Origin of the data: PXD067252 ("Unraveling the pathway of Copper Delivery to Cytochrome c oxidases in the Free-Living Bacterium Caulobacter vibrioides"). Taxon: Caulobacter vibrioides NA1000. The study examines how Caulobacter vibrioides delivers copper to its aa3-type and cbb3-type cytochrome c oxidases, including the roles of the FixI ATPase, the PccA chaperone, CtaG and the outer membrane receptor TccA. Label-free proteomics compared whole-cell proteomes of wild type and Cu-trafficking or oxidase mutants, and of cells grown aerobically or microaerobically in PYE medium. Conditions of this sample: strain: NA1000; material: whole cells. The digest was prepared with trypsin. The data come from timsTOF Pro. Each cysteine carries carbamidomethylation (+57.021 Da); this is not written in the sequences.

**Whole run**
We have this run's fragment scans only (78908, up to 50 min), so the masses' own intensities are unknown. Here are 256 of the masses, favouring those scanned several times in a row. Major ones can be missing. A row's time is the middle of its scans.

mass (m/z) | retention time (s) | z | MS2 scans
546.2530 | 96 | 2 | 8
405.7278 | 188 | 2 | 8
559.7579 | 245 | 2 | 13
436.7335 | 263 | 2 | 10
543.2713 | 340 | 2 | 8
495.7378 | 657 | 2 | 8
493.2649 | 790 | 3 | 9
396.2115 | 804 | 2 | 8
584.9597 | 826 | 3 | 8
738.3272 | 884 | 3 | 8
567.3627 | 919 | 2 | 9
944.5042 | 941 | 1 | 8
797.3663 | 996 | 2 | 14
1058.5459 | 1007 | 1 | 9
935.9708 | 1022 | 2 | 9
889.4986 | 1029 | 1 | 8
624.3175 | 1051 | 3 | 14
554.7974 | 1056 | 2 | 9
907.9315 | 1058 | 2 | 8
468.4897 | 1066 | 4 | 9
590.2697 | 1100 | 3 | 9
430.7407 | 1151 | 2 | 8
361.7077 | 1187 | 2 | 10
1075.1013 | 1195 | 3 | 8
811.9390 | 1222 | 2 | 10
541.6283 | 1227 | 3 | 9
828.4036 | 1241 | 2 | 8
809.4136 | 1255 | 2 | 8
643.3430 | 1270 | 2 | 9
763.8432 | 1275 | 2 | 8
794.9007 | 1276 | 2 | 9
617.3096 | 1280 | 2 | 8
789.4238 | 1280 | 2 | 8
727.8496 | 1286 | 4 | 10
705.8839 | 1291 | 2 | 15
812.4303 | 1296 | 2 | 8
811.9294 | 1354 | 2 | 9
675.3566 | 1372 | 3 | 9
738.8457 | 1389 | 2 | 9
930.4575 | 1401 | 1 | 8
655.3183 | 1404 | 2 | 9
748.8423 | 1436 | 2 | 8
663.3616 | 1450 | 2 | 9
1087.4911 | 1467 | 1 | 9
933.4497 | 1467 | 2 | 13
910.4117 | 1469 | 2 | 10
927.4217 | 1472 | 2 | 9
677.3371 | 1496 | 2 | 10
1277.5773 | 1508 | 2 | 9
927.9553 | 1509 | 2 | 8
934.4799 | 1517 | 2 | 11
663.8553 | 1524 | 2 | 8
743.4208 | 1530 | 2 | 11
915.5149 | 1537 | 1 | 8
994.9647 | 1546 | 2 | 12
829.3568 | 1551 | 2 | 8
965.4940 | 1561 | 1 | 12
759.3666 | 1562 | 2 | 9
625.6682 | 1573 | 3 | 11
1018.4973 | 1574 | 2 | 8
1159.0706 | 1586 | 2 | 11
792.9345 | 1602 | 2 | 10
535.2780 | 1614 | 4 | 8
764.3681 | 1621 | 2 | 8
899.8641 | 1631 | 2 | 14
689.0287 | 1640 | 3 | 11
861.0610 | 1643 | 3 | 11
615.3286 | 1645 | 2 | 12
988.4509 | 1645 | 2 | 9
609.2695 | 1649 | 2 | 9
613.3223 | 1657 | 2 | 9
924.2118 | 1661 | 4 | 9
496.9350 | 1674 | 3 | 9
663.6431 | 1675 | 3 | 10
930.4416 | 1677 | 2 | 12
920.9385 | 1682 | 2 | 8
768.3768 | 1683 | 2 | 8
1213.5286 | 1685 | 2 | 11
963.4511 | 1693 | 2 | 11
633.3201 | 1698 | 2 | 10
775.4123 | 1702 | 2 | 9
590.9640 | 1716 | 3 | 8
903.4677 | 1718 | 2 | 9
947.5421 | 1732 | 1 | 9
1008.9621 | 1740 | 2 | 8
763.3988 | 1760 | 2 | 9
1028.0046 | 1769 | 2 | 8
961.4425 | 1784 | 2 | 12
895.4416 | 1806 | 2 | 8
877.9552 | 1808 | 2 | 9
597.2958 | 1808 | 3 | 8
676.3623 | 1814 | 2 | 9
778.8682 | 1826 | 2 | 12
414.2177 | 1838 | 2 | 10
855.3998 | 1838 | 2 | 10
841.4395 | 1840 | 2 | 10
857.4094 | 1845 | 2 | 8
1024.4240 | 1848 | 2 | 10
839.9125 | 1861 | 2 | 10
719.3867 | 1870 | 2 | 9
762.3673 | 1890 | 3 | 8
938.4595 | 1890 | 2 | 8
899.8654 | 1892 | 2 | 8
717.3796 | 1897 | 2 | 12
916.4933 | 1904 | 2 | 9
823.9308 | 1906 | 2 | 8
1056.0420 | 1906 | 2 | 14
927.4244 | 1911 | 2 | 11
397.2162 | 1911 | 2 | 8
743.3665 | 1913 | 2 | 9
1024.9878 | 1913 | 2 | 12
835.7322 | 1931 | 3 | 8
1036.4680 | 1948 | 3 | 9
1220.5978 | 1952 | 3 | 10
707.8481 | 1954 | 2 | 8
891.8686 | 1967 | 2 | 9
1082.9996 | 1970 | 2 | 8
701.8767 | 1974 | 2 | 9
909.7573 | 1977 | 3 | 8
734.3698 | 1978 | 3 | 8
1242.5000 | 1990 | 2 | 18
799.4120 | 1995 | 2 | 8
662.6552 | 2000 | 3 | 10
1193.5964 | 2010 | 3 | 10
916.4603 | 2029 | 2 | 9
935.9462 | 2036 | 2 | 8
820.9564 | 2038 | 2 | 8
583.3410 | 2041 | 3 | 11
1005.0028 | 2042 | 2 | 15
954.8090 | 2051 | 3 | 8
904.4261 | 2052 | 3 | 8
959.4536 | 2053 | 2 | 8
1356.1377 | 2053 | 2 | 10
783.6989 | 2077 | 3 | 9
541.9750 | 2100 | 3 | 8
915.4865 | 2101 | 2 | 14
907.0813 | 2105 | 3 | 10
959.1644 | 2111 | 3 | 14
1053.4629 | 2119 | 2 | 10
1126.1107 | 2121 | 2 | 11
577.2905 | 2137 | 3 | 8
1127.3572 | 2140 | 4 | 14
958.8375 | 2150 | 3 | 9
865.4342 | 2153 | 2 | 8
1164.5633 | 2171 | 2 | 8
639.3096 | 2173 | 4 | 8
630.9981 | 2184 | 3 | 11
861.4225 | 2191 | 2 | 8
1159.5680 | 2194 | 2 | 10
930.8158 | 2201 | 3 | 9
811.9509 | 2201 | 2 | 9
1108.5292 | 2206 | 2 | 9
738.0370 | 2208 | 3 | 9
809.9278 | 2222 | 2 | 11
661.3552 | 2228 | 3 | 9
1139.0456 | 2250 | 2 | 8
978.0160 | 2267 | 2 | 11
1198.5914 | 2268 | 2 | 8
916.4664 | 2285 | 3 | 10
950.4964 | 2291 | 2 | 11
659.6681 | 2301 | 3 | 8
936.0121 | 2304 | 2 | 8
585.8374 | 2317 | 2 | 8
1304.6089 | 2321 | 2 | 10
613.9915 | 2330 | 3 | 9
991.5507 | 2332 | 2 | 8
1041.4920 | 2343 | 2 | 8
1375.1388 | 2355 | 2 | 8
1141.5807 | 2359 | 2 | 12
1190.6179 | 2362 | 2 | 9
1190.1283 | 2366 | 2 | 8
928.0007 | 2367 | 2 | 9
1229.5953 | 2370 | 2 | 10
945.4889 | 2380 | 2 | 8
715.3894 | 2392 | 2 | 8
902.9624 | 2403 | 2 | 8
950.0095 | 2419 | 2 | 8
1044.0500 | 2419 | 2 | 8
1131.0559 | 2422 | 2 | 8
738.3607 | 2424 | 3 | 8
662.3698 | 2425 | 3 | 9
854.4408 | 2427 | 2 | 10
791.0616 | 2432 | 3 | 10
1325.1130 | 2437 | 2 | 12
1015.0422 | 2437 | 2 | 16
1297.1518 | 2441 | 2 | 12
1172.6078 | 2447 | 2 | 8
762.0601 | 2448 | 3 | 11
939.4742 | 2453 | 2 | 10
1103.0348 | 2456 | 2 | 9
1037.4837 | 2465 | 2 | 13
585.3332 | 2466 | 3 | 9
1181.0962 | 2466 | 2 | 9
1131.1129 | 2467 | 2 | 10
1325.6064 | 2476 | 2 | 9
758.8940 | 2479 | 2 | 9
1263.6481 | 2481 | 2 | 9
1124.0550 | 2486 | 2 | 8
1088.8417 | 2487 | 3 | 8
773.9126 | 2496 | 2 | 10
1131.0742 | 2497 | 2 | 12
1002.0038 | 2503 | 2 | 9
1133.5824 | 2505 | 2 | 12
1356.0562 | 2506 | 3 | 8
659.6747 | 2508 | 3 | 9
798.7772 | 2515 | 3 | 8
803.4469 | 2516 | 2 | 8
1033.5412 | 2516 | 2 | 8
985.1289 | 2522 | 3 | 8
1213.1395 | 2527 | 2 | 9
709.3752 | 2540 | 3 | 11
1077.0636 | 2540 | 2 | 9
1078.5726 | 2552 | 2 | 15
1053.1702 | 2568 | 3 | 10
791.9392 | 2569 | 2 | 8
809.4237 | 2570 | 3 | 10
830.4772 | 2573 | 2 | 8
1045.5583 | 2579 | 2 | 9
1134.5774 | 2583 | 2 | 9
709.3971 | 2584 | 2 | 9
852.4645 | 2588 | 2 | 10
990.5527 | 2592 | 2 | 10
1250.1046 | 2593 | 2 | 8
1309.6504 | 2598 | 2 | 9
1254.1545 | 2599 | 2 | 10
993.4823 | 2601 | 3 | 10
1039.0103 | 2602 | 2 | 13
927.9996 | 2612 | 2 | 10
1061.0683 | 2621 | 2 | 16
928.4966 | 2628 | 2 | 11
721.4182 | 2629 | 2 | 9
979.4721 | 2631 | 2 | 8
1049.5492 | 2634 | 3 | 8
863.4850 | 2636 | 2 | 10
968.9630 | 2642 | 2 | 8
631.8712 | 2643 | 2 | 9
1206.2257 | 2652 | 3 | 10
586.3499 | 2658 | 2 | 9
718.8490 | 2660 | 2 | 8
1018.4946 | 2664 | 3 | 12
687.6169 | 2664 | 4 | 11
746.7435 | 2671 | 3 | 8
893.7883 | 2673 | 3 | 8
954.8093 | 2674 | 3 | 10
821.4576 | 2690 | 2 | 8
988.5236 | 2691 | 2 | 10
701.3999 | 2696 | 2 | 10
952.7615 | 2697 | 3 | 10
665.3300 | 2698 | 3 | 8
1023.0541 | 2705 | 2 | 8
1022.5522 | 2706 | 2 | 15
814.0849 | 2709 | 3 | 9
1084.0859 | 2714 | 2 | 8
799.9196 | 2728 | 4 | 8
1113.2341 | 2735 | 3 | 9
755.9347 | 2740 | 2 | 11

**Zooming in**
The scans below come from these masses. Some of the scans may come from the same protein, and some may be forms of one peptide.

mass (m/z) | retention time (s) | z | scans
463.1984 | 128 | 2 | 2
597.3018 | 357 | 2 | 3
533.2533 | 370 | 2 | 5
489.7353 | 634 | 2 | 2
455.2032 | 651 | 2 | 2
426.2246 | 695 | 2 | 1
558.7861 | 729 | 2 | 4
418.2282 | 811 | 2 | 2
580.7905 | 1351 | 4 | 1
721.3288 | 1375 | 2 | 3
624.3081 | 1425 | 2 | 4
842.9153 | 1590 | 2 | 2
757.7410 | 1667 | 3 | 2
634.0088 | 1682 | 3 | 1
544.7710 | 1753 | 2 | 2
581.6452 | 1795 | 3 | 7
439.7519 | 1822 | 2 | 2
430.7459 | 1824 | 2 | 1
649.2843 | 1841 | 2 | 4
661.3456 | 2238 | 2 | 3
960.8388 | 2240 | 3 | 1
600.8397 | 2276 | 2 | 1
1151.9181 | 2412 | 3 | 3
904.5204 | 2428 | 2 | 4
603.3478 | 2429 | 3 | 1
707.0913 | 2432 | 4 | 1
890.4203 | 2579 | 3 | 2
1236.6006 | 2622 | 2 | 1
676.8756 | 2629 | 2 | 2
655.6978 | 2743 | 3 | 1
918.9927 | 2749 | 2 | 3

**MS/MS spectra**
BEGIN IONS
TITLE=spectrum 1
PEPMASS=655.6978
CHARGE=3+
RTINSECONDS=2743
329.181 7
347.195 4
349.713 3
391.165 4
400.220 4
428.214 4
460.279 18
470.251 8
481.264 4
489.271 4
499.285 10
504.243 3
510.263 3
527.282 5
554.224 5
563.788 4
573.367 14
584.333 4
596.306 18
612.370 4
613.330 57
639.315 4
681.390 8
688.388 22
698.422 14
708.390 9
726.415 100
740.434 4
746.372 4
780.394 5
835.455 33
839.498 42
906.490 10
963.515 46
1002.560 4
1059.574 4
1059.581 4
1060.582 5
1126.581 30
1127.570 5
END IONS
What it could be:
1. KAVAENIIYGAFDILEAK | very high, 99%
From: Small ribosomal subunit protein uS7 (rpsG, B8H415)
Assignments:
726.415 → b7
613.330 → b6
963.515 → y9
839.498 → b8
835.455 → y7
1126.581 → y10
688.388 → y6
596.306 → b6-NH3
460.279 → y4
698.422 → a7
573.367 → y5
906.490 → y8
499.285 → b5
329.181 → y3-H2O
1060.582 → b10 isotope
1059.581 → b10
1002.560 → b9
428.214 → int AENI
347.195 → y3
563.788 → y10^2+
489.271 → int FDIL

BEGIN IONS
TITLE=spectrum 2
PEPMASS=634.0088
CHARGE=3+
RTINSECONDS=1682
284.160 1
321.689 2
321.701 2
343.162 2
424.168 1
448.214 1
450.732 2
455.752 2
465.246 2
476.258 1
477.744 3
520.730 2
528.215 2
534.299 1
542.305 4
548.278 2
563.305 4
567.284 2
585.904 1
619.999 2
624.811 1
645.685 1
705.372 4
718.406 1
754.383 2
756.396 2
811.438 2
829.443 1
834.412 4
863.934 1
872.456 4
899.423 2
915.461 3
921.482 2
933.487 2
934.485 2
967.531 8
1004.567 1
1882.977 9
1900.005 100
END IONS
What it could be:
1. RVGGATYQ[Deamidated]VPVEVRPDR | high, 85%
From: Small ribosomal subunit protein uS7 (rpsG, B8H415)
Assignments:
1900.005 → precursor
967.531 → y8
705.372 → b7
872.456 → y16^2+
834.412 → b8
542.305 → b6
915.461 → b9-H2O
754.383 → y6-NH3
321.689 → y5^2+
933.487 → b9
863.934 → y16-NH3^2+

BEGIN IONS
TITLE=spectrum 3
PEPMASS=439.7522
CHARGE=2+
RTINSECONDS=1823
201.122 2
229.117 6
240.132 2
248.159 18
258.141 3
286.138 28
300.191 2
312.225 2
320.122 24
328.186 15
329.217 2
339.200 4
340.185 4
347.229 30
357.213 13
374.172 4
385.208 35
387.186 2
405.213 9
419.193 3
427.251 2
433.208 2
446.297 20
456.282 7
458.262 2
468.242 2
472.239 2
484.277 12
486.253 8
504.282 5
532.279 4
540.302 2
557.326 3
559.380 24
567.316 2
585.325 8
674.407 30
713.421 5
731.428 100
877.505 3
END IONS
What it could be:
1. FGDLVVTK | very high, 99%
From: Small ribosomal subunit protein uS7 (rpsG, B8H415)
Assignments:
731.428 → y7
385.208 → int GDLV
347.229 → y3
674.407 → y6
286.138 → int GDL
559.380 → y5
320.122 → b3
446.297 → y4
248.159 → y2
328.186 → int DLV
357.213 → y7-H2O^2+
405.213 → a4
229.117 → int DL
504.282 → a5
713.421 → y7-H2O
532.279 → b5
201.122 → int VT
427.251 → int DLVV
329.217 → y3-H2O
312.225 → int LVV
300.191 → int VVT
433.208 → b4

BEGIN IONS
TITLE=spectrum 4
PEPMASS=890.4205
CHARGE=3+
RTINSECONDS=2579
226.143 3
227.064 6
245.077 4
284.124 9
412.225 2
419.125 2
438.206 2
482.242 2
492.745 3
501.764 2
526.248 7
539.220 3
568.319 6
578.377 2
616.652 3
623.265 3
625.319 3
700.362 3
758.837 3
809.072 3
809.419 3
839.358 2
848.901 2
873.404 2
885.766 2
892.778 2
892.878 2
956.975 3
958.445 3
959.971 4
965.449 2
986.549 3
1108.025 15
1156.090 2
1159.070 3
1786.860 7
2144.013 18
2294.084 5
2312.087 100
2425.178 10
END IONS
What it could be:
1. EDLPADLEVTAWTDDGEIMGVQHK | high, 90%
From: Anthranilate synthase component II/para-aminobenzoate synthase glutamine amidotransferase component II (CCNA_01974, A0A0H3C7W3)
Assignments:
2312.087 → y21
2144.013 → y19
1108.025 → y20^2+
2425.178 → y22
284.124 → int PAD
526.248 → b5
1786.860 → y16
227.064 → b2-H2O
568.319 → y5
2294.084 → y21-H2O
245.077 → b2
625.319 → int PADLEV
958.445 → y17^2+
623.265 → b6-H2O
412.225 → y3

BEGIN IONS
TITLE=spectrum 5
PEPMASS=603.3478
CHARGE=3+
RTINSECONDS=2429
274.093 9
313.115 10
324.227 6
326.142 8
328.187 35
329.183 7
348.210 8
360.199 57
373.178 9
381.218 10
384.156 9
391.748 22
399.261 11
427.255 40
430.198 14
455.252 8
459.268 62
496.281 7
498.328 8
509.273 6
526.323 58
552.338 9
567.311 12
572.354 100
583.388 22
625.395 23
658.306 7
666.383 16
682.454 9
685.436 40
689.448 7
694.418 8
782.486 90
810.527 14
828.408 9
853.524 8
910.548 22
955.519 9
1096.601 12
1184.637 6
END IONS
What it could be:
1. VVEVVVSADGAPLLVGQR | very high, 99%
From: Multidrug resistance efflux pump (CCNA_02174, A0A0H3CA08)
Assignments:
572.354 → y5
782.486 → y7
459.268 → y4
526.323 → b5
360.199 → y3
427.255 → b4
685.436 → y6
328.187 → b3
625.395 → b6
910.548 → y9
391.748 → y7^2+
399.261 → a4
955.519 → b10
694.418 → b7-H2O
498.328 → a5
853.524 → y8
324.227 → int PLL

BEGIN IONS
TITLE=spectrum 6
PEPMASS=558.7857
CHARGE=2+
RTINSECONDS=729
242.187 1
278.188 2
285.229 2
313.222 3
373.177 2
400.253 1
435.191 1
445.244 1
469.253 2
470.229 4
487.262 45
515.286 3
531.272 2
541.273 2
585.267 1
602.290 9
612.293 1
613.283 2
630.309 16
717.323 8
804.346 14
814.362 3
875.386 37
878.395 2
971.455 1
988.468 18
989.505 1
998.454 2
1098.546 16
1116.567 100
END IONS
What it could be:
1. KLASDDPSQR | very high, 99%
From: Multidrug resistance efflux pump (CCNA_02174, A0A0H3CA08)
Assignments:
1116.567 → precursor
487.262 → y4
875.386 → y8
988.468 → y9
630.309 → b6
804.346 → y7
602.290 → y5
717.323 → y6
470.229 → y4-NH3
515.286 → b5
313.222 → b3
613.283 → b6-NH3
373.177 → y3-NH3
469.253 → y4-H2O
285.229 → a3
612.293 → b6-H2O
400.253 → b4
585.267 → y5-NH3
971.455 → y9-NH3
242.187 → b2

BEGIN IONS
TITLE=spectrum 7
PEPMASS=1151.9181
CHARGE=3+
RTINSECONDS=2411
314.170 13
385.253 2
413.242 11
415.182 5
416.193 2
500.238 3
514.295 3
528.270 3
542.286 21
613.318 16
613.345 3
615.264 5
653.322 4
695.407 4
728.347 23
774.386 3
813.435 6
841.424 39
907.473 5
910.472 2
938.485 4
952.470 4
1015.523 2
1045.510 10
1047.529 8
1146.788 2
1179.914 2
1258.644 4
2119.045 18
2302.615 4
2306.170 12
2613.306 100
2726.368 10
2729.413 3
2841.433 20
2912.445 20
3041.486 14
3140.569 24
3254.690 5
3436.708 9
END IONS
What it could be:
1. AEIVEADIPNVTIGQEVEIQPEGDPDKTYVGK | high, 90%
From: Multidrug resistance efflux pump (CCNA_02174, A0A0H3CA08)
Assignments:
2613.306 → y24
841.424 → b8
3140.569 → y29
728.347 → b7
542.286 → b5
2841.433 → y26
2912.445 → y27
613.318 → b6
3041.486 → y28
314.170 → b3
413.242 → b4
2726.368 → y25
1047.529 → y29^3+
813.435 → a8
907.473 → y8
415.182 → int VEAD
952.470 → y17^2+
695.407 → y6
653.322 → y12^2+
1258.644 → y23^2+
938.485 → b9

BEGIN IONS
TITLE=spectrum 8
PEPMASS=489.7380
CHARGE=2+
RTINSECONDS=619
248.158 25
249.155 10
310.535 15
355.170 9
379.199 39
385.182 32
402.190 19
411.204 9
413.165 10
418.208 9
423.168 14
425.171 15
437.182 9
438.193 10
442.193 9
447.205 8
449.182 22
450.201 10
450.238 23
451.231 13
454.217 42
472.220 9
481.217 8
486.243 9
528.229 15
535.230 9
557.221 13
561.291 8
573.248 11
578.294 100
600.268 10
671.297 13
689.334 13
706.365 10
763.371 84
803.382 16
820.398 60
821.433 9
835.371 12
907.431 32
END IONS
What it could be:
1. ASGGQQAMTK | very high, 99%
From: O-antigen membrane transport protein (CCNA_01224, A0A0H3C6T7)
Assignments:
578.294 → y5
763.371 → y7
820.398 → y8
454.217 → y9^2+
379.199 → y3
385.182 → int GQQA
907.431 → y9
248.158 → y2
450.238 → y4
402.190 → y8-NH3^2+
803.382 → y8-NH3
689.334 → y6-NH3
706.365 → y6
600.268 → b7
481.217 → precursor-NH3^2+

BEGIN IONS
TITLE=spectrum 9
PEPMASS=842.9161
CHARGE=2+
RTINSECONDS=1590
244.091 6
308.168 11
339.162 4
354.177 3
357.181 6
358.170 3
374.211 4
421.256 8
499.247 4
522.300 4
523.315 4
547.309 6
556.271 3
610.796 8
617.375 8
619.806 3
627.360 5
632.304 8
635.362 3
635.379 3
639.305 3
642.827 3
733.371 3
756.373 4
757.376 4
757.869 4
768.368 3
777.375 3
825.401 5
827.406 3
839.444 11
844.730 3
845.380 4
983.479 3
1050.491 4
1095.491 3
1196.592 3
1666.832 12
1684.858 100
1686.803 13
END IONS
What it could be:
1. DQIAQAQANIGTQQAQ | low, 55%
From: Multidrug resistance efflux pump (CCNA_02174, A0A0H3CA08), if the peptide is right
Assignments:
632.304 → y6
244.091 → b2
357.181 → b3
339.162 → b3-H2O
556.271 → b5

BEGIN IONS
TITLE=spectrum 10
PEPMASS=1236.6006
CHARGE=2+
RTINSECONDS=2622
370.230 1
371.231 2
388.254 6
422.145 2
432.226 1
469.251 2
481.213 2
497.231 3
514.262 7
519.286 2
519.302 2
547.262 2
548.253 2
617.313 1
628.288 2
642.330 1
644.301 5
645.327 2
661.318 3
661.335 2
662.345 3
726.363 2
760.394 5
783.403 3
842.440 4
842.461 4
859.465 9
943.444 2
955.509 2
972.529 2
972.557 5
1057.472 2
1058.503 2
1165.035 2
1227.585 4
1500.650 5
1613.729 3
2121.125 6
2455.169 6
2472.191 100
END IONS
What it could be:
1. TLNNAFVVIDEAQNCTYMQLK | very high, 99%
From: PhoH-like protein (CCNA_02727, A0A0H3C9V0)
Assignments:
2472.191 → precursor
859.465 → b8
514.262 → b5
388.254 → y3
972.557 → b9
644.301 → b6-NH3
760.394 → b7
1500.650 → y12
842.440 → b8-NH3
1227.585 → precursor-H2O^2+
497.231 → b5-NH3
1613.729 → y13
783.403 → y6
943.444 → y7
955.509 → b9-NH3
519.302 → y4
371.231 → y3-NH3
1057.472 → y8
661.335 → b6
432.226 → int NAFV

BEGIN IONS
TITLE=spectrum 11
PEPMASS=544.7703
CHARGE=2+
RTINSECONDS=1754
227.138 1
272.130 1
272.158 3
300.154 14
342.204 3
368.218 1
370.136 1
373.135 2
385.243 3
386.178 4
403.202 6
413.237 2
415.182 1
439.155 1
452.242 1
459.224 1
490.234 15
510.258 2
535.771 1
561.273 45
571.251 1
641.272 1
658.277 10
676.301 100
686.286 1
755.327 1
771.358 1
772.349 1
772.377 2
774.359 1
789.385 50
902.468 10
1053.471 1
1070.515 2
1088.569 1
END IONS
What it could be:
1. GELLDASNNR | very high, 99%
From: Small ribosomal subunit protein uS7 (rpsG, B8H415)
Assignments:
676.301 → y6
789.385 → y7
561.273 → y5
490.234 → y4
300.154 → b3
902.468 → y8
403.202 → y3
386.178 → y3-NH3
342.204 → int LLD
272.158 → a3
385.243 → a4
413.237 → b4
510.258 → b5-H2O
772.349 → y7-NH3
272.130 → y2-NH3
535.771 → precursor-H2O^2+

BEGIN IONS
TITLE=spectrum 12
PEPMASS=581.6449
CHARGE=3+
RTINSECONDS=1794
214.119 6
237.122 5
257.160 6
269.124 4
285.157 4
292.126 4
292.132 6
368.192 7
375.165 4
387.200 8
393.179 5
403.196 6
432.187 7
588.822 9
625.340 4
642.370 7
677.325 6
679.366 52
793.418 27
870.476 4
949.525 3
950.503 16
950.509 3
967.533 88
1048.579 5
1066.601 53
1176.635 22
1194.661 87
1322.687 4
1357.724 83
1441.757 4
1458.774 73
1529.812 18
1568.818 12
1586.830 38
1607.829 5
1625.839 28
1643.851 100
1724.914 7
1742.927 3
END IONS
What it could be:
1. VGGATYQVPVEVRPDR | very high, 99%
From: Small ribosomal subunit protein uS7 (rpsG, B8H415)
Assignments:
1643.851 → y15
967.533 → y8
1194.661 → y10
1357.724 → y11
1458.774 → y12
1066.601 → y9
679.366 → y11^2+
1586.830 → y14
1625.839 → y15-H2O
1529.812 → y13
950.503 → y8-NH3
1568.818 → b15
387.200 → y3
642.370 → y5
368.192 → b5-H2O
214.119 → b3
677.325 → b7
292.132 → int YQ
257.160 → a4
393.179 → int TYQ
1441.757 → y12-NH3
285.157 → b4
870.476 → y7
625.340 → y5-NH3
375.165 → int TYQ-H2O
1742.927 → precursor
949.525 → y8-H2O

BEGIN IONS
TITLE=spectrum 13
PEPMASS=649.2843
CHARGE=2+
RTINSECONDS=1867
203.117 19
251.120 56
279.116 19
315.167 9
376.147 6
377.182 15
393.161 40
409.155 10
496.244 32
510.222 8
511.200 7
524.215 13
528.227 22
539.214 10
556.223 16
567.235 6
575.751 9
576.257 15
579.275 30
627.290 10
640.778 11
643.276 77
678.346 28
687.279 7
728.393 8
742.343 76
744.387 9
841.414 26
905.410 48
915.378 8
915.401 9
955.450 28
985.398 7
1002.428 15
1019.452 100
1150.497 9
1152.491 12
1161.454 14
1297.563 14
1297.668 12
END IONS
What it could be:
1. FMNYVM[Oxidation]YEGK | very high, 99%
From: Small ribosomal subunit protein uS7 (rpsG, B8H415)
Assignments:
1019.452 → y8
643.276 → y5
742.343 → y6
251.120 → a2
905.410 → y7
393.161 → b3
496.244 → y4
579.275 → y5-CH4SO
955.450 → y8-CH4SO
678.346 → y6-CH4SO
841.414 → y7-CH4SO
528.227 → a4
279.116 → b2
556.223 → b4
1002.428 → y8-NH3
377.182 → int NYV
1297.563 → precursor
524.215 → int NYVM[Oxidation]
640.778 → precursor-NH3^2+
409.155 → int MNY
1150.497 → y9
315.167 → y3-H2O
575.751 → y9^2+
510.222 → y8^2+
567.235 → y9-NH3^2+

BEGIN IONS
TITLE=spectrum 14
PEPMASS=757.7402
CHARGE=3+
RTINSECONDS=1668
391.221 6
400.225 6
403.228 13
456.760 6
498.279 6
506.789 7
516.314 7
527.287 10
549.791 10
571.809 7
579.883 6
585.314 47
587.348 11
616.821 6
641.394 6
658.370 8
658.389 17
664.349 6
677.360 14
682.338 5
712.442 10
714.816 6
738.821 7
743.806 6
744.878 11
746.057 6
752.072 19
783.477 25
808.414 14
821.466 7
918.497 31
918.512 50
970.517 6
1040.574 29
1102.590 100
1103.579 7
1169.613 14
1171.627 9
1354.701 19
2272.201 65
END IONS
What it could be:
1. KKLEAAAAQEEPSPYAAIAQGK | very high, 99%
From: Multidrug resistance efflux pump (CCNA_02174, A0A0H3CA08)
Assignments:
1102.590 → y11
585.314 → b11^2+
918.497 → y9
1040.574 → b10
783.477 → b8
752.072 → precursor-NH3^3+
658.389 → y7
1169.613 → b11
677.360 → b13^2+
403.228 → y4
744.878 → y14^2+
587.348 → y6
712.442 → b7
516.314 → y5
821.466 → y8
641.394 → b6
970.517 → b19^2+

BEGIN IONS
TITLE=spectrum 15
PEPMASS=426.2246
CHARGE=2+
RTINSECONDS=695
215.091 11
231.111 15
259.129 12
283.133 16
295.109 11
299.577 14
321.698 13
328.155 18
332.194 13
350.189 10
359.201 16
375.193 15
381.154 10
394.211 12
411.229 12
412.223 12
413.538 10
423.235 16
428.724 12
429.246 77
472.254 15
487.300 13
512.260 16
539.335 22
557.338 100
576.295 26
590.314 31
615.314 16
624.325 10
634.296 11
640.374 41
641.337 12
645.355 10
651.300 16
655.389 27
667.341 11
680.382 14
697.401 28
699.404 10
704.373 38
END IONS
What it could be:
1. FM[Oxidation]KPGQK | high, 95%
From: Multidrug resistance efflux pump (CCNA_02174, A0A0H3CA08)
Assignments:
557.338 → y5
429.246 → y4
640.374 → y6-CH4SO
704.373 → y6
231.111 → b2-CH4SO
332.194 → y3
641.337 → b6-CH4SO
295.109 → b2

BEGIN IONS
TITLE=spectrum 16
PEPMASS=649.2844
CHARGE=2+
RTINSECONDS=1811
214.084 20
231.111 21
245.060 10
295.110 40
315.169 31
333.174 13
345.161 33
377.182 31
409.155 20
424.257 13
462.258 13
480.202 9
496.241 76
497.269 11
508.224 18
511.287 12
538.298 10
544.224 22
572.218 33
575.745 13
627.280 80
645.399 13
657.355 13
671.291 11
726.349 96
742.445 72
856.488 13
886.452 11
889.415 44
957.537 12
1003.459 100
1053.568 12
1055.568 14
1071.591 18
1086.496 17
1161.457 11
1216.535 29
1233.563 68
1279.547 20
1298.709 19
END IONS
What it could be:
1. FM[Oxidation]NYVMYEGK | very high, 99%
From: Small ribosomal subunit protein uS7 (rpsG, B8H415)
Assignments:
1003.459 → y8
726.349 → y6
627.280 → y5
496.241 → y4
889.415 → y7
295.110 → b2
572.218 → b4
315.169 → y3-H2O
377.182 → int NYV
544.224 → a4
231.111 → b2-CH4SO
409.155 → b3
508.224 → int NYVM
1086.496 → y9-CH4SO
575.745 → y9^2+
333.174 → y3
671.291 → b5

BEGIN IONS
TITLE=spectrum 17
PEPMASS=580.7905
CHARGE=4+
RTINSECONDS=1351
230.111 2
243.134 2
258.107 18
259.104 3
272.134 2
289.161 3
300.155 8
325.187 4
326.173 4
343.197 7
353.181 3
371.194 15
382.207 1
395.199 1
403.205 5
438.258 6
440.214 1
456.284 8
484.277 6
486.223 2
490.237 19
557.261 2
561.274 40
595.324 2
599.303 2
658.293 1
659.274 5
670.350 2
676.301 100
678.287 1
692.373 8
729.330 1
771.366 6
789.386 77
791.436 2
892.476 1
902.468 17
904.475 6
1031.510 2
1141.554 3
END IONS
What it could be:
1. RGENTMTEKLAGELLDASNNR at M+1 | high, 90%
From: Small ribosomal subunit protein uS7 (rpsG, B8H415)
Assignments:
676.301 → y6
789.386 → y7
561.274 → y5
490.237 → y4
258.107 → int AGE
902.468 → y8
371.194 → int LAGE
300.155 → int GEL
403.205 → y3
659.274 → y6-NH3
289.161 → y2
1141.554 → y11-H2O
243.134 → int EL
272.134 → y2-NH3
1031.510 → y9
658.293 → y6-H2O
395.199 → y7^2+

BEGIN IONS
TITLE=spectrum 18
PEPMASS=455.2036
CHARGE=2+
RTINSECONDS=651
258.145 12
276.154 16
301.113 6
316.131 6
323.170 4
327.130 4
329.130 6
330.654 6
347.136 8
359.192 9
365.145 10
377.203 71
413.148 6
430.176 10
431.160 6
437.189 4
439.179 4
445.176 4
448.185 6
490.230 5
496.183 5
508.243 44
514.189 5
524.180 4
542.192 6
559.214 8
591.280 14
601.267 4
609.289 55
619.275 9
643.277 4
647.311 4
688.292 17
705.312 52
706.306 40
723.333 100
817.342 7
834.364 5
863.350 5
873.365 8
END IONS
What it could be:
1. GENTMTEK | very high, 99%
From: Small ribosomal subunit protein uS7 (rpsG, B8H415)
Assignments:
723.333 → y6
377.203 → y3
609.289 → y5
508.243 → y4
706.306 → y6-NH3
276.154 → y2
591.280 → y5-H2O
258.145 → y2-H2O
359.192 → y3-H2O
347.136 → int NTM
448.185 → int NTMT
301.113 → b3
329.130 → int NTM-H2O
834.364 → y7-H2O
490.230 → y4-H2O

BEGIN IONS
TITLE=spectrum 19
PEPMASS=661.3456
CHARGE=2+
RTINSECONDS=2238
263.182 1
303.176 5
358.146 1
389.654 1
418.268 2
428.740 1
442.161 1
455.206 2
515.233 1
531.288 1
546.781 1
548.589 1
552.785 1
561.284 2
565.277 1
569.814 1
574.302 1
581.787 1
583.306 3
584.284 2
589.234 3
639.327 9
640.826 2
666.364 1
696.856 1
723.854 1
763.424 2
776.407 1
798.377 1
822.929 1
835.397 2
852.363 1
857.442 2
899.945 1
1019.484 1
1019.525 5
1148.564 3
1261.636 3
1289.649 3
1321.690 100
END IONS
What it could be: not identified

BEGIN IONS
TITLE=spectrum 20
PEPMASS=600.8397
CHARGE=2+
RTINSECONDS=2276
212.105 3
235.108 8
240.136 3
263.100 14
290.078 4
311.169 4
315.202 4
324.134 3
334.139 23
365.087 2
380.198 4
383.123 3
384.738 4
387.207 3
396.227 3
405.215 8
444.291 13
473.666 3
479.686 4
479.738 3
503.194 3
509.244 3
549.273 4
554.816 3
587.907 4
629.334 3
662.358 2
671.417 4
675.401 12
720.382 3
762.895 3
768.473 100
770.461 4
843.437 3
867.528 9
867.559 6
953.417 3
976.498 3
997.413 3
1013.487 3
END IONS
What it could be:
1. FDAVPNIAVVR | very high, 99%
From: PhoH-like protein (CCNA_02727, A0A0H3C9V0)
Assignments:
768.473 → y7
334.139 → b3
263.100 → b2
444.291 → y4
867.528 → y8
235.108 → a2
671.417 → y6
384.738 → y7^2+
311.169 → int VPN

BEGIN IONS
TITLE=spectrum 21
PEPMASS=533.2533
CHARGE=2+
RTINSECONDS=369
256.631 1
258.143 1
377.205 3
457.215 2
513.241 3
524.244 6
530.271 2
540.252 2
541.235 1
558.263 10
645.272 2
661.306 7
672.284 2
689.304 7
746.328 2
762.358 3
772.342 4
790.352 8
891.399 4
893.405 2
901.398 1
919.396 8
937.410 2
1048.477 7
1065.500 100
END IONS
What it could be:
1. RGENTMTEK | very high, 99%
From: Small ribosomal subunit protein uS7 (rpsG, B8H415)
Assignments:
1065.500 → precursor
558.263 → b5
790.352 → b7
919.396 → b8
689.304 → b6
661.306 → a6
524.244 → precursor-H2O^2+
772.342 → b7-H2O
891.399 → a8
762.358 → a7
377.205 → y3
530.271 → a5
457.215 → b4
540.252 → b5-H2O
672.284 → b6-NH3
258.143 → y2-H2O
541.235 → b5-NH3

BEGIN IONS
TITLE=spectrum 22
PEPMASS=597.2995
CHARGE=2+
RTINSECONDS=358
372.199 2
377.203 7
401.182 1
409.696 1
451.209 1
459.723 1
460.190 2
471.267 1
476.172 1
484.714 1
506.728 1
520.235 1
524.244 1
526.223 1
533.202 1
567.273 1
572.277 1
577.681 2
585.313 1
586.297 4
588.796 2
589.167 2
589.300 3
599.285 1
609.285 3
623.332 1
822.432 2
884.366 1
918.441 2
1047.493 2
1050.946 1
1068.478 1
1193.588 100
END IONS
Against scan 21, this peptide measures about 128.09 Da heavier. Shared peaks include that scan's y3. Moved by the same mass: that scan's b4 to 585.313 (b5 here), b7 to 918.441 (b8 here), b8 to 1047.493 (b9 here).
What it could be:
1. KRGENTMTEK | high, 90%
From: Small ribosomal subunit protein uS7 (rpsG, B8H415)
Assignments:
1193.588 → precursor
377.203 → y3
609.285 → y5
1047.493 → b9
918.441 → b8
588.796 → precursor-NH3^2+
585.313 → b5
459.723 → b8^2+
471.267 → b4
524.244 → b9^2+
451.209 → b8-NH3^2+

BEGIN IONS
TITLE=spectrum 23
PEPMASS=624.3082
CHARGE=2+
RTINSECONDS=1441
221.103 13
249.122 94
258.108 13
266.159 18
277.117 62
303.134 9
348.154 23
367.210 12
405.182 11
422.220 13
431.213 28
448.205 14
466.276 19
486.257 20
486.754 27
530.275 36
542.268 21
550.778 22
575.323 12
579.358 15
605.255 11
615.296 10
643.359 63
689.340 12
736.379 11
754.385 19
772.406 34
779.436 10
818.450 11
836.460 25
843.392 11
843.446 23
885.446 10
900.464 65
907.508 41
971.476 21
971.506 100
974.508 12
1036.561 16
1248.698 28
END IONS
What it could be:
1. FEAGAEIVM[Oxidation]HK | very high, 99%
From: DUF4136 domain-containing protein (CCNA_00124, A0A0H3C597)
Assignments:
971.506 → y9
249.122 → a2
900.464 → y8
643.359 → y5
277.117 → b2
907.508 → y9-CH4SO
530.275 → y4
772.406 → y6
431.213 → y3
348.154 → b3
843.446 → y7
550.778 → y10^2+
542.268 → y10-NH3^2+
486.257 → y9^2+
754.385 → y6-H2O
466.276 → y4-CH4SO
422.220 → y7^2+
258.108 → int EAG
367.210 → y3-CH4SO
405.182 → b4
605.255 → b6
615.296 → precursor-H2O^2+

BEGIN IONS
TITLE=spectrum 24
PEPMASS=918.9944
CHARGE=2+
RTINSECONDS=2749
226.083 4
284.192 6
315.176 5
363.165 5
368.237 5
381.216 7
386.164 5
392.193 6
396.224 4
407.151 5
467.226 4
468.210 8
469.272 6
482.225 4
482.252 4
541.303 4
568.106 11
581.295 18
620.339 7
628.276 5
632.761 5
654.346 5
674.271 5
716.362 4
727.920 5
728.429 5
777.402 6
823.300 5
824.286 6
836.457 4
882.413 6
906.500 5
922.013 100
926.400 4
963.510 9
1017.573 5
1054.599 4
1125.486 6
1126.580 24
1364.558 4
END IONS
Against scan 1, this peptide measures about 128.10 Da lighter. Shared peaks include scan 1's y8, y9 and y10.
What it could be:
1. AVAENIIYGAFDILEAK | high, 90%
From: Small ribosomal subunit protein uS7 (rpsG, B8H415)
Assignments:
1126.580 → y10
581.295 → b6-NH3
963.510 → y9
468.210 → b5-NH3
620.339 → y11^2+
906.500 → y8
467.226 → b5-H2O
482.252 → y9^2+

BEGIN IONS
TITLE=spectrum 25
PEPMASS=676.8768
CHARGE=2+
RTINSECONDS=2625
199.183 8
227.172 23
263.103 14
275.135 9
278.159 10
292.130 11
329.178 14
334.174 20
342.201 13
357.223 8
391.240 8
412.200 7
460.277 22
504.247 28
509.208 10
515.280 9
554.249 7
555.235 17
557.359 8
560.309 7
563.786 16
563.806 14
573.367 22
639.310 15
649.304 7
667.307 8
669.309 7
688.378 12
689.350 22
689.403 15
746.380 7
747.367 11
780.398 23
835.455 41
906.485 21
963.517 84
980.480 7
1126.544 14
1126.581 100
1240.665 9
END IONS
Relative to scan 24, the neutral mass is about 484.24 Da lighter. The peaks in common include that scan's y8, y9 and y10.
What it could be:
1. IIYGAFDILEAK | very high, 99%
From: Small ribosomal subunit protein uS7 (rpsG, B8H415)
Assignments:
1126.581 → y10
963.517 → y9
835.455 → y7
227.172 → b2
780.398 → b7
460.277 → y4
573.367 → y5
906.485 → y8
334.174 → int IYG
563.786 → y10^2+
263.103 → int FD
329.178 → y3-H2O
342.201 → int DIL
688.378 → y6
292.130 → int YGA
199.183 → a2

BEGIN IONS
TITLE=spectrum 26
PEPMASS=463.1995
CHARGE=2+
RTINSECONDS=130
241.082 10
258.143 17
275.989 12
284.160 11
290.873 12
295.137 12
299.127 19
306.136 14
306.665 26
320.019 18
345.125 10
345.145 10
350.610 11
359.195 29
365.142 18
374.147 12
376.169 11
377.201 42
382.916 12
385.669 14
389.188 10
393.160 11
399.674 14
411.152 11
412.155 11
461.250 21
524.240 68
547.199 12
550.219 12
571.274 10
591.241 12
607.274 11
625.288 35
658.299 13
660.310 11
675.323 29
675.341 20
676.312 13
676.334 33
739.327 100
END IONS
Compared with scan 18, this peptide measures about 15.99 Da heavier. Shared peaks include that scan's y3. Moved by the same mass: scan 18's y4 to 524.240, y5 to 625.288, y6 to 739.327.
What it could be:
1. GENTM[Oxidation]TEK | very high, 99%
From: Small ribosomal subunit protein uS7 (rpsG, B8H415)
Assignments:
739.327 → y6
524.240 → y4
377.201 → y3
625.288 → y5
359.195 → y3-H2O
258.143 → y2-H2O
607.274 → y5-H2O

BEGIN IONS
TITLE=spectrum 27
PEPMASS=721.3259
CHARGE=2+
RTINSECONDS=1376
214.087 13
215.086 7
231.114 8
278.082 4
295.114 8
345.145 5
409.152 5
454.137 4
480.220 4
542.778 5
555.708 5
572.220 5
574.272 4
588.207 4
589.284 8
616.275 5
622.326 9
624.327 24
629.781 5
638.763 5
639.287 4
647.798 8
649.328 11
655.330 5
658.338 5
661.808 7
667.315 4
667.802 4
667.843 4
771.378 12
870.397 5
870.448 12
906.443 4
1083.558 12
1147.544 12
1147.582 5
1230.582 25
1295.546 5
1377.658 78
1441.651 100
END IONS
Against scan 16, this peptide measures about 144.08 Da heavier. The peaks in common include that scan's b2, b3 and b4. Moved by the same mass, divided by the ion's charge: scan 16's y5 to 771.378 (y6 here), y6 to 870.448 (y7 here), y8 to 1147.544 (y9 here), y9^2+ to 647.798 (y10^2+ here).
What it could be:
1. FM[Oxidation]NYVM[Oxidation]YEGKK | very high, 99%
From: Small ribosomal subunit protein uS7 (rpsG, B8H415)
Assignments:
1441.651 → precursor
1230.582 → y10-CH4SO
624.327 → y5
1083.558 → y9-CH4SO
1147.544 → y9
771.378 → y6
870.448 → y7
231.114 → b2-CH4SO
647.798 → y10^2+
295.114 → b2
1295.546 → b10
409.152 → b3
572.220 → b4
574.272 → y9^2+
639.287 → y10-NH3^2+

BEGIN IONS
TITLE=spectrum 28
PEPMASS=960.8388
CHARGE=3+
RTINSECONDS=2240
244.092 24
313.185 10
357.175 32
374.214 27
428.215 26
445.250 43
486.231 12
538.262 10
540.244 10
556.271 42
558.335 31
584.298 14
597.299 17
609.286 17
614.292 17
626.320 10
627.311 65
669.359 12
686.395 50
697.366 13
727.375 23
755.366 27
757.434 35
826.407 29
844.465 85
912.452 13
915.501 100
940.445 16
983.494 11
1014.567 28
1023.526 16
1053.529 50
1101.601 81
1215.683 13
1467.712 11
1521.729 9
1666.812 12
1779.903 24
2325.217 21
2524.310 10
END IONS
What it could be:
1. DQIAQAQANIGTQQAQISVASAQLAQAR | very high, 99%
From: Multidrug resistance efflux pump (CCNA_02174, A0A0H3CA08)
Assignments:
915.501 → y9
844.465 → y8
1101.601 → y11
627.311 → b6
686.395 → y6
1053.529 → b10
445.250 → y4
556.271 → b5
757.434 → y7
357.175 → b3
558.335 → y5
826.407 → b8
1014.567 → y10
374.214 → y3
755.366 → b7
428.215 → b4
1779.903 → b17
244.092 → b2
727.375 → a7
2325.217 → y23
940.445 → b9
912.452 → a9
669.359 → y6-NH3
1666.812 → b16
1467.712 → b14
538.262 → b5-H2O
2524.310 → y25
313.185 → int QIA
1521.729 → b15-NH3

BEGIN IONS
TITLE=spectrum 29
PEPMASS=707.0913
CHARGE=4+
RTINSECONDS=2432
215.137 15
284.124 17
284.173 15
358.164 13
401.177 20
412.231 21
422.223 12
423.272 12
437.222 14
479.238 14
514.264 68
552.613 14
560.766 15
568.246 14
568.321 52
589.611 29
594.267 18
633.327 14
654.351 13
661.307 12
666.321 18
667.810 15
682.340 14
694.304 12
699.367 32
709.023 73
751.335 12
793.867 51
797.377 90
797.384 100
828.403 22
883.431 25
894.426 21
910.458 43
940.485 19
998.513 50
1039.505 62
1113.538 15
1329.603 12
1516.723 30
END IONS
Against scan 4, this peptide measures about 156.10 Da heavier. Shared peaks include that scan's y3 and y5. Moved by the same mass: scan 4's b2 to 401.177 (b3 here), b5 to 682.340 (b6 here).
What it could be:
1. REDLPADLEVTAWTDDGEIMGVQHK | very high, 99%
From: Anthranilate synthase component II/para-aminobenzoate synthase glutamine amidotransferase component II (CCNA_01974, A0A0H3C7W3)
Assignments:
797.377 → b7
514.264 → b4
1039.505 → b9
568.321 → y5
793.867 → y14^2+
998.513 → y9
910.458 → b8
699.367 → y6
412.231 → y3
401.177 → b3
284.124 → int PAD
1113.538 → y10
284.173 → y2
682.340 → b6
358.164 → int EDL
1329.603 → y12

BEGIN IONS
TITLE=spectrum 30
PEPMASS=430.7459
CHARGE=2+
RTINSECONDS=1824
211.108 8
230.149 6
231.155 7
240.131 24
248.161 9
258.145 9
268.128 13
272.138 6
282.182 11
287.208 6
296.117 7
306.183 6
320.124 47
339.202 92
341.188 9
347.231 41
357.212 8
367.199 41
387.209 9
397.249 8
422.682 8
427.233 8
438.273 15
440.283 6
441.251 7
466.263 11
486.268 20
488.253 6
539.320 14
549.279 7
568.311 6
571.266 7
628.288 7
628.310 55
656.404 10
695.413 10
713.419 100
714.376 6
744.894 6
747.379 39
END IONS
What it could be:
1. FGD[Dehydrated]LVVTK | low, 40%
2. FGDLVVT[Dehydrated]K | very low, 10%
The doubt is over which residue is modified.
From: Small ribosomal subunit protein uS7 (rpsG, B8H415), if the peptide is right
Assignments (top candidate):
713.419 → y7
347.231 → y3
367.199 → int GD[Dehydrated]LV
268.128 → int GD[Dehydrated]L
656.404 → y6
695.413 → y7-H2O
248.161 → y2
357.212 → y7^2+
230.149 → y2-H2O
714.376 → b7

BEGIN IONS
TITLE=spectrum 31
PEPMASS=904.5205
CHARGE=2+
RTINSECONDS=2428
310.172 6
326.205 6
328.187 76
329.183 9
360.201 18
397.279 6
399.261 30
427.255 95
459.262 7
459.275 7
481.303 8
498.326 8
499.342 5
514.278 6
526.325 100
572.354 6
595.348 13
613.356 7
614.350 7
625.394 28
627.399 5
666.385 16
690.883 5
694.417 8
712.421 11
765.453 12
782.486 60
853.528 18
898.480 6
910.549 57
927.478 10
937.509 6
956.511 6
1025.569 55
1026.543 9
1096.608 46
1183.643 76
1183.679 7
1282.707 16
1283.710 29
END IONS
Same neutral mass as scan 5, in a different charge state and at about the same time. Recurring here: scan 5's b5, b6, y3, y4, y5, y7, y8 and y9.
What it could be:
1. VVEVVVSADGAPLLVGQR | very high, 99%
From: Multidrug resistance efflux pump (CCNA_02174, A0A0H3CA08)
Assignments:
526.325 → b5
427.255 → b4
1183.643 → y12
328.187 → b3
782.486 → y7
910.549 → y9
1025.569 → y10
1096.608 → y11
399.261 → a4
625.394 → b6
360.201 → y3
853.528 → y8
1282.707 → y13
765.453 → b8-H2O
712.421 → b7
1026.543 → b11
694.417 → b7-H2O
498.326 → a5
459.262 → y4
898.480 → b9
937.509 → b10-H2O
310.172 → b3-H2O
572.354 → y5

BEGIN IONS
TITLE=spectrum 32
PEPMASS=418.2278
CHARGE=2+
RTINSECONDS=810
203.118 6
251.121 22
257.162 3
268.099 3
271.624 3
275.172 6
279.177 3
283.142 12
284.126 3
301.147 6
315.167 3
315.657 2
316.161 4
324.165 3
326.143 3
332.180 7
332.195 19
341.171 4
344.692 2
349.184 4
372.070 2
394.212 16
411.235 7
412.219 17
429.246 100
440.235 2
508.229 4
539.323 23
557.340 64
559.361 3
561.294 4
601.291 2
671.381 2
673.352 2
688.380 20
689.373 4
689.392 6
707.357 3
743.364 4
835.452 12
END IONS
Against scan 15, this peptide measures about 15.99 Da lighter. Recurring here: scan 15's y3, y4 and y5. Shifted by that mass: that scan's y6 to 688.380.
What it could be:
1. FMKPGQK | very high, 99%
From: Multidrug resistance efflux pump (CCNA_02174, A0A0H3CA08)
Assignments:
429.246 → y4
557.340 → y5
251.121 → a2
688.380 → y6
332.195 → y3
412.219 → y4-NH3
835.452 → precursor
283.142 → int PGQ
411.235 → y4-H2O
275.172 → y2
561.294 → b5
315.167 → y3-NH3
257.162 → y2-H2O
279.177 → y5^2+
344.692 → y6^2+

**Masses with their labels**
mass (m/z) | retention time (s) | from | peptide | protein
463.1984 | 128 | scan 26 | GENTM[Oxidation]TEK | rpsG
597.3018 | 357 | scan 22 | KRGENTMTEK | rpsG
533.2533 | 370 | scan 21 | RGENTMTEK | rpsG
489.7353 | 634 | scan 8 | ASGGQQAMTK | O-antigen membrane transport protein (A0A0H3C6T7)
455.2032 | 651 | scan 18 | GENTMTEK | rpsG
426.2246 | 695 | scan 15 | FM[Oxidation]KPGQK | Multidrug resistance efflux pump (A0A0H3CA08)
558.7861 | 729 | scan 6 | KLASDDPSQR | Multidrug resistance efflux pump (A0A0H3CA08)
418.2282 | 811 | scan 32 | FMKPGQK | Multidrug resistance efflux pump (A0A0H3CA08)
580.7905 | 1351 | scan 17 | RGENTMTEKLAGELLDASNNR at M+1 | rpsG
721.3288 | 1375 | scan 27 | FM[Oxidation]NYVM[Oxidation]YEGKK | rpsG
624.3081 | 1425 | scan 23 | FEAGAEIVM[Oxidation]HK | DUF4136 domain-containing protein (A0A0H3C597)
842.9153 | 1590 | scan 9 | DQIAQAQANIGTQQAQ (uncertain) | Multidrug resistance efflux pump (A0A0H3CA08), if the peptide is right
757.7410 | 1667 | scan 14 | KKLEAAAAQEEPSPYAAIAQGK | Multidrug resistance efflux pump (A0A0H3CA08)
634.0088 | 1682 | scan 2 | RVGGATYQ[Deamidated]VPVEVRPDR | rpsG
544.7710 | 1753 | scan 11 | GELLDASNNR | rpsG
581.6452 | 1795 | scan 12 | VGGATYQVPVEVRPDR | rpsG
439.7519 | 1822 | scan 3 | FGDLVVTK | rpsG
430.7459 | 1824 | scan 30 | FGD[Dehydrated]LVVTK (only a guess) | rpsG, if the peptide is right
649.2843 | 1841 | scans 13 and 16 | FMNYVM[Oxidation]YEGK | rpsG
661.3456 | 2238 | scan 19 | no label | -
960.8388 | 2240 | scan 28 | DQIAQAQANIGTQQAQISVASAQLAQAR | Multidrug resistance efflux pump (A0A0H3CA08)
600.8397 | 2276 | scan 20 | FDAVPNIAVVR | PhoH-like protein (A0A0H3C9V0)
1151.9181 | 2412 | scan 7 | AEIVEADIPNVTIGQEVEIQPEGDPDKTYVGK | Multidrug resistance efflux pump (A0A0H3CA08)
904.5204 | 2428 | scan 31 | VVEVVVSADGAPLLVGQR | Multidrug resistance efflux pump (A0A0H3CA08)
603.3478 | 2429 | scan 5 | VVEVVVSADGAPLLVGQR | Multidrug resistance efflux pump (A0A0H3CA08)
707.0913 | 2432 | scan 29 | REDLPADLEVTAWTDDGEIMGVQHK | Anthranilate synthase component II/para-aminobenzoate synthase glutamine amidotransferase component II (A0A0H3C7W3)
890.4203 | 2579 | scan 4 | EDLPADLEVTAWTDDGEIMGVQHK | Anthranilate synthase component II/para-aminobenzoate synthase glutamine amidotransferase component II (A0A0H3C7W3)
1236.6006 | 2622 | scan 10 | TLNNAFVVIDEAQNCTYMQLK | PhoH-like protein (A0A0H3C9V0)
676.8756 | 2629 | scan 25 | IIYGAFDILEAK | rpsG
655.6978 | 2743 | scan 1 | KAVAENIIYGAFDILEAK | rpsG
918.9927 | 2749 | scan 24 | AVAENIIYGAFDILEAK | rpsG

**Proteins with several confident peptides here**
- Scans 1, 2, 3, 11, 12, 13, 16, 17, 18, 21, 22, 24, 25, 26 and 27: 13 peptides of Small ribosomal subunit protein uS7 (rpsG, B8H415). These scans cover residues 18-53, 80-96 and 111-132 of its 157 residues. Scan 30 may belong here too.
- Scans 4 and 29: 2 peptides of Anthranilate synthase component II/para-aminobenzoate synthase glutamine amidotransferase component II (CCNA_01974, A0A0H3C7W3). These scans cover residues 134-158 of its 198 residues.
- Scans 5, 6, 7, 14, 15, 28, 31 and 32: 6 peptides of Multidrug resistance efflux pump (CCNA_02174, A0A0H3CA08). These scans cover residues 36-57, 154-181, 229-260, 272-281, 286-303 and 308-314 of its 334 residues. Scan 9 may belong here too.
- Scans 10 and 20: 2 peptides of PhoH-like protein (CCNA_02727, A0A0H3C9V0). These scans cover residues 176-196 and 233-243 of its 262 residues.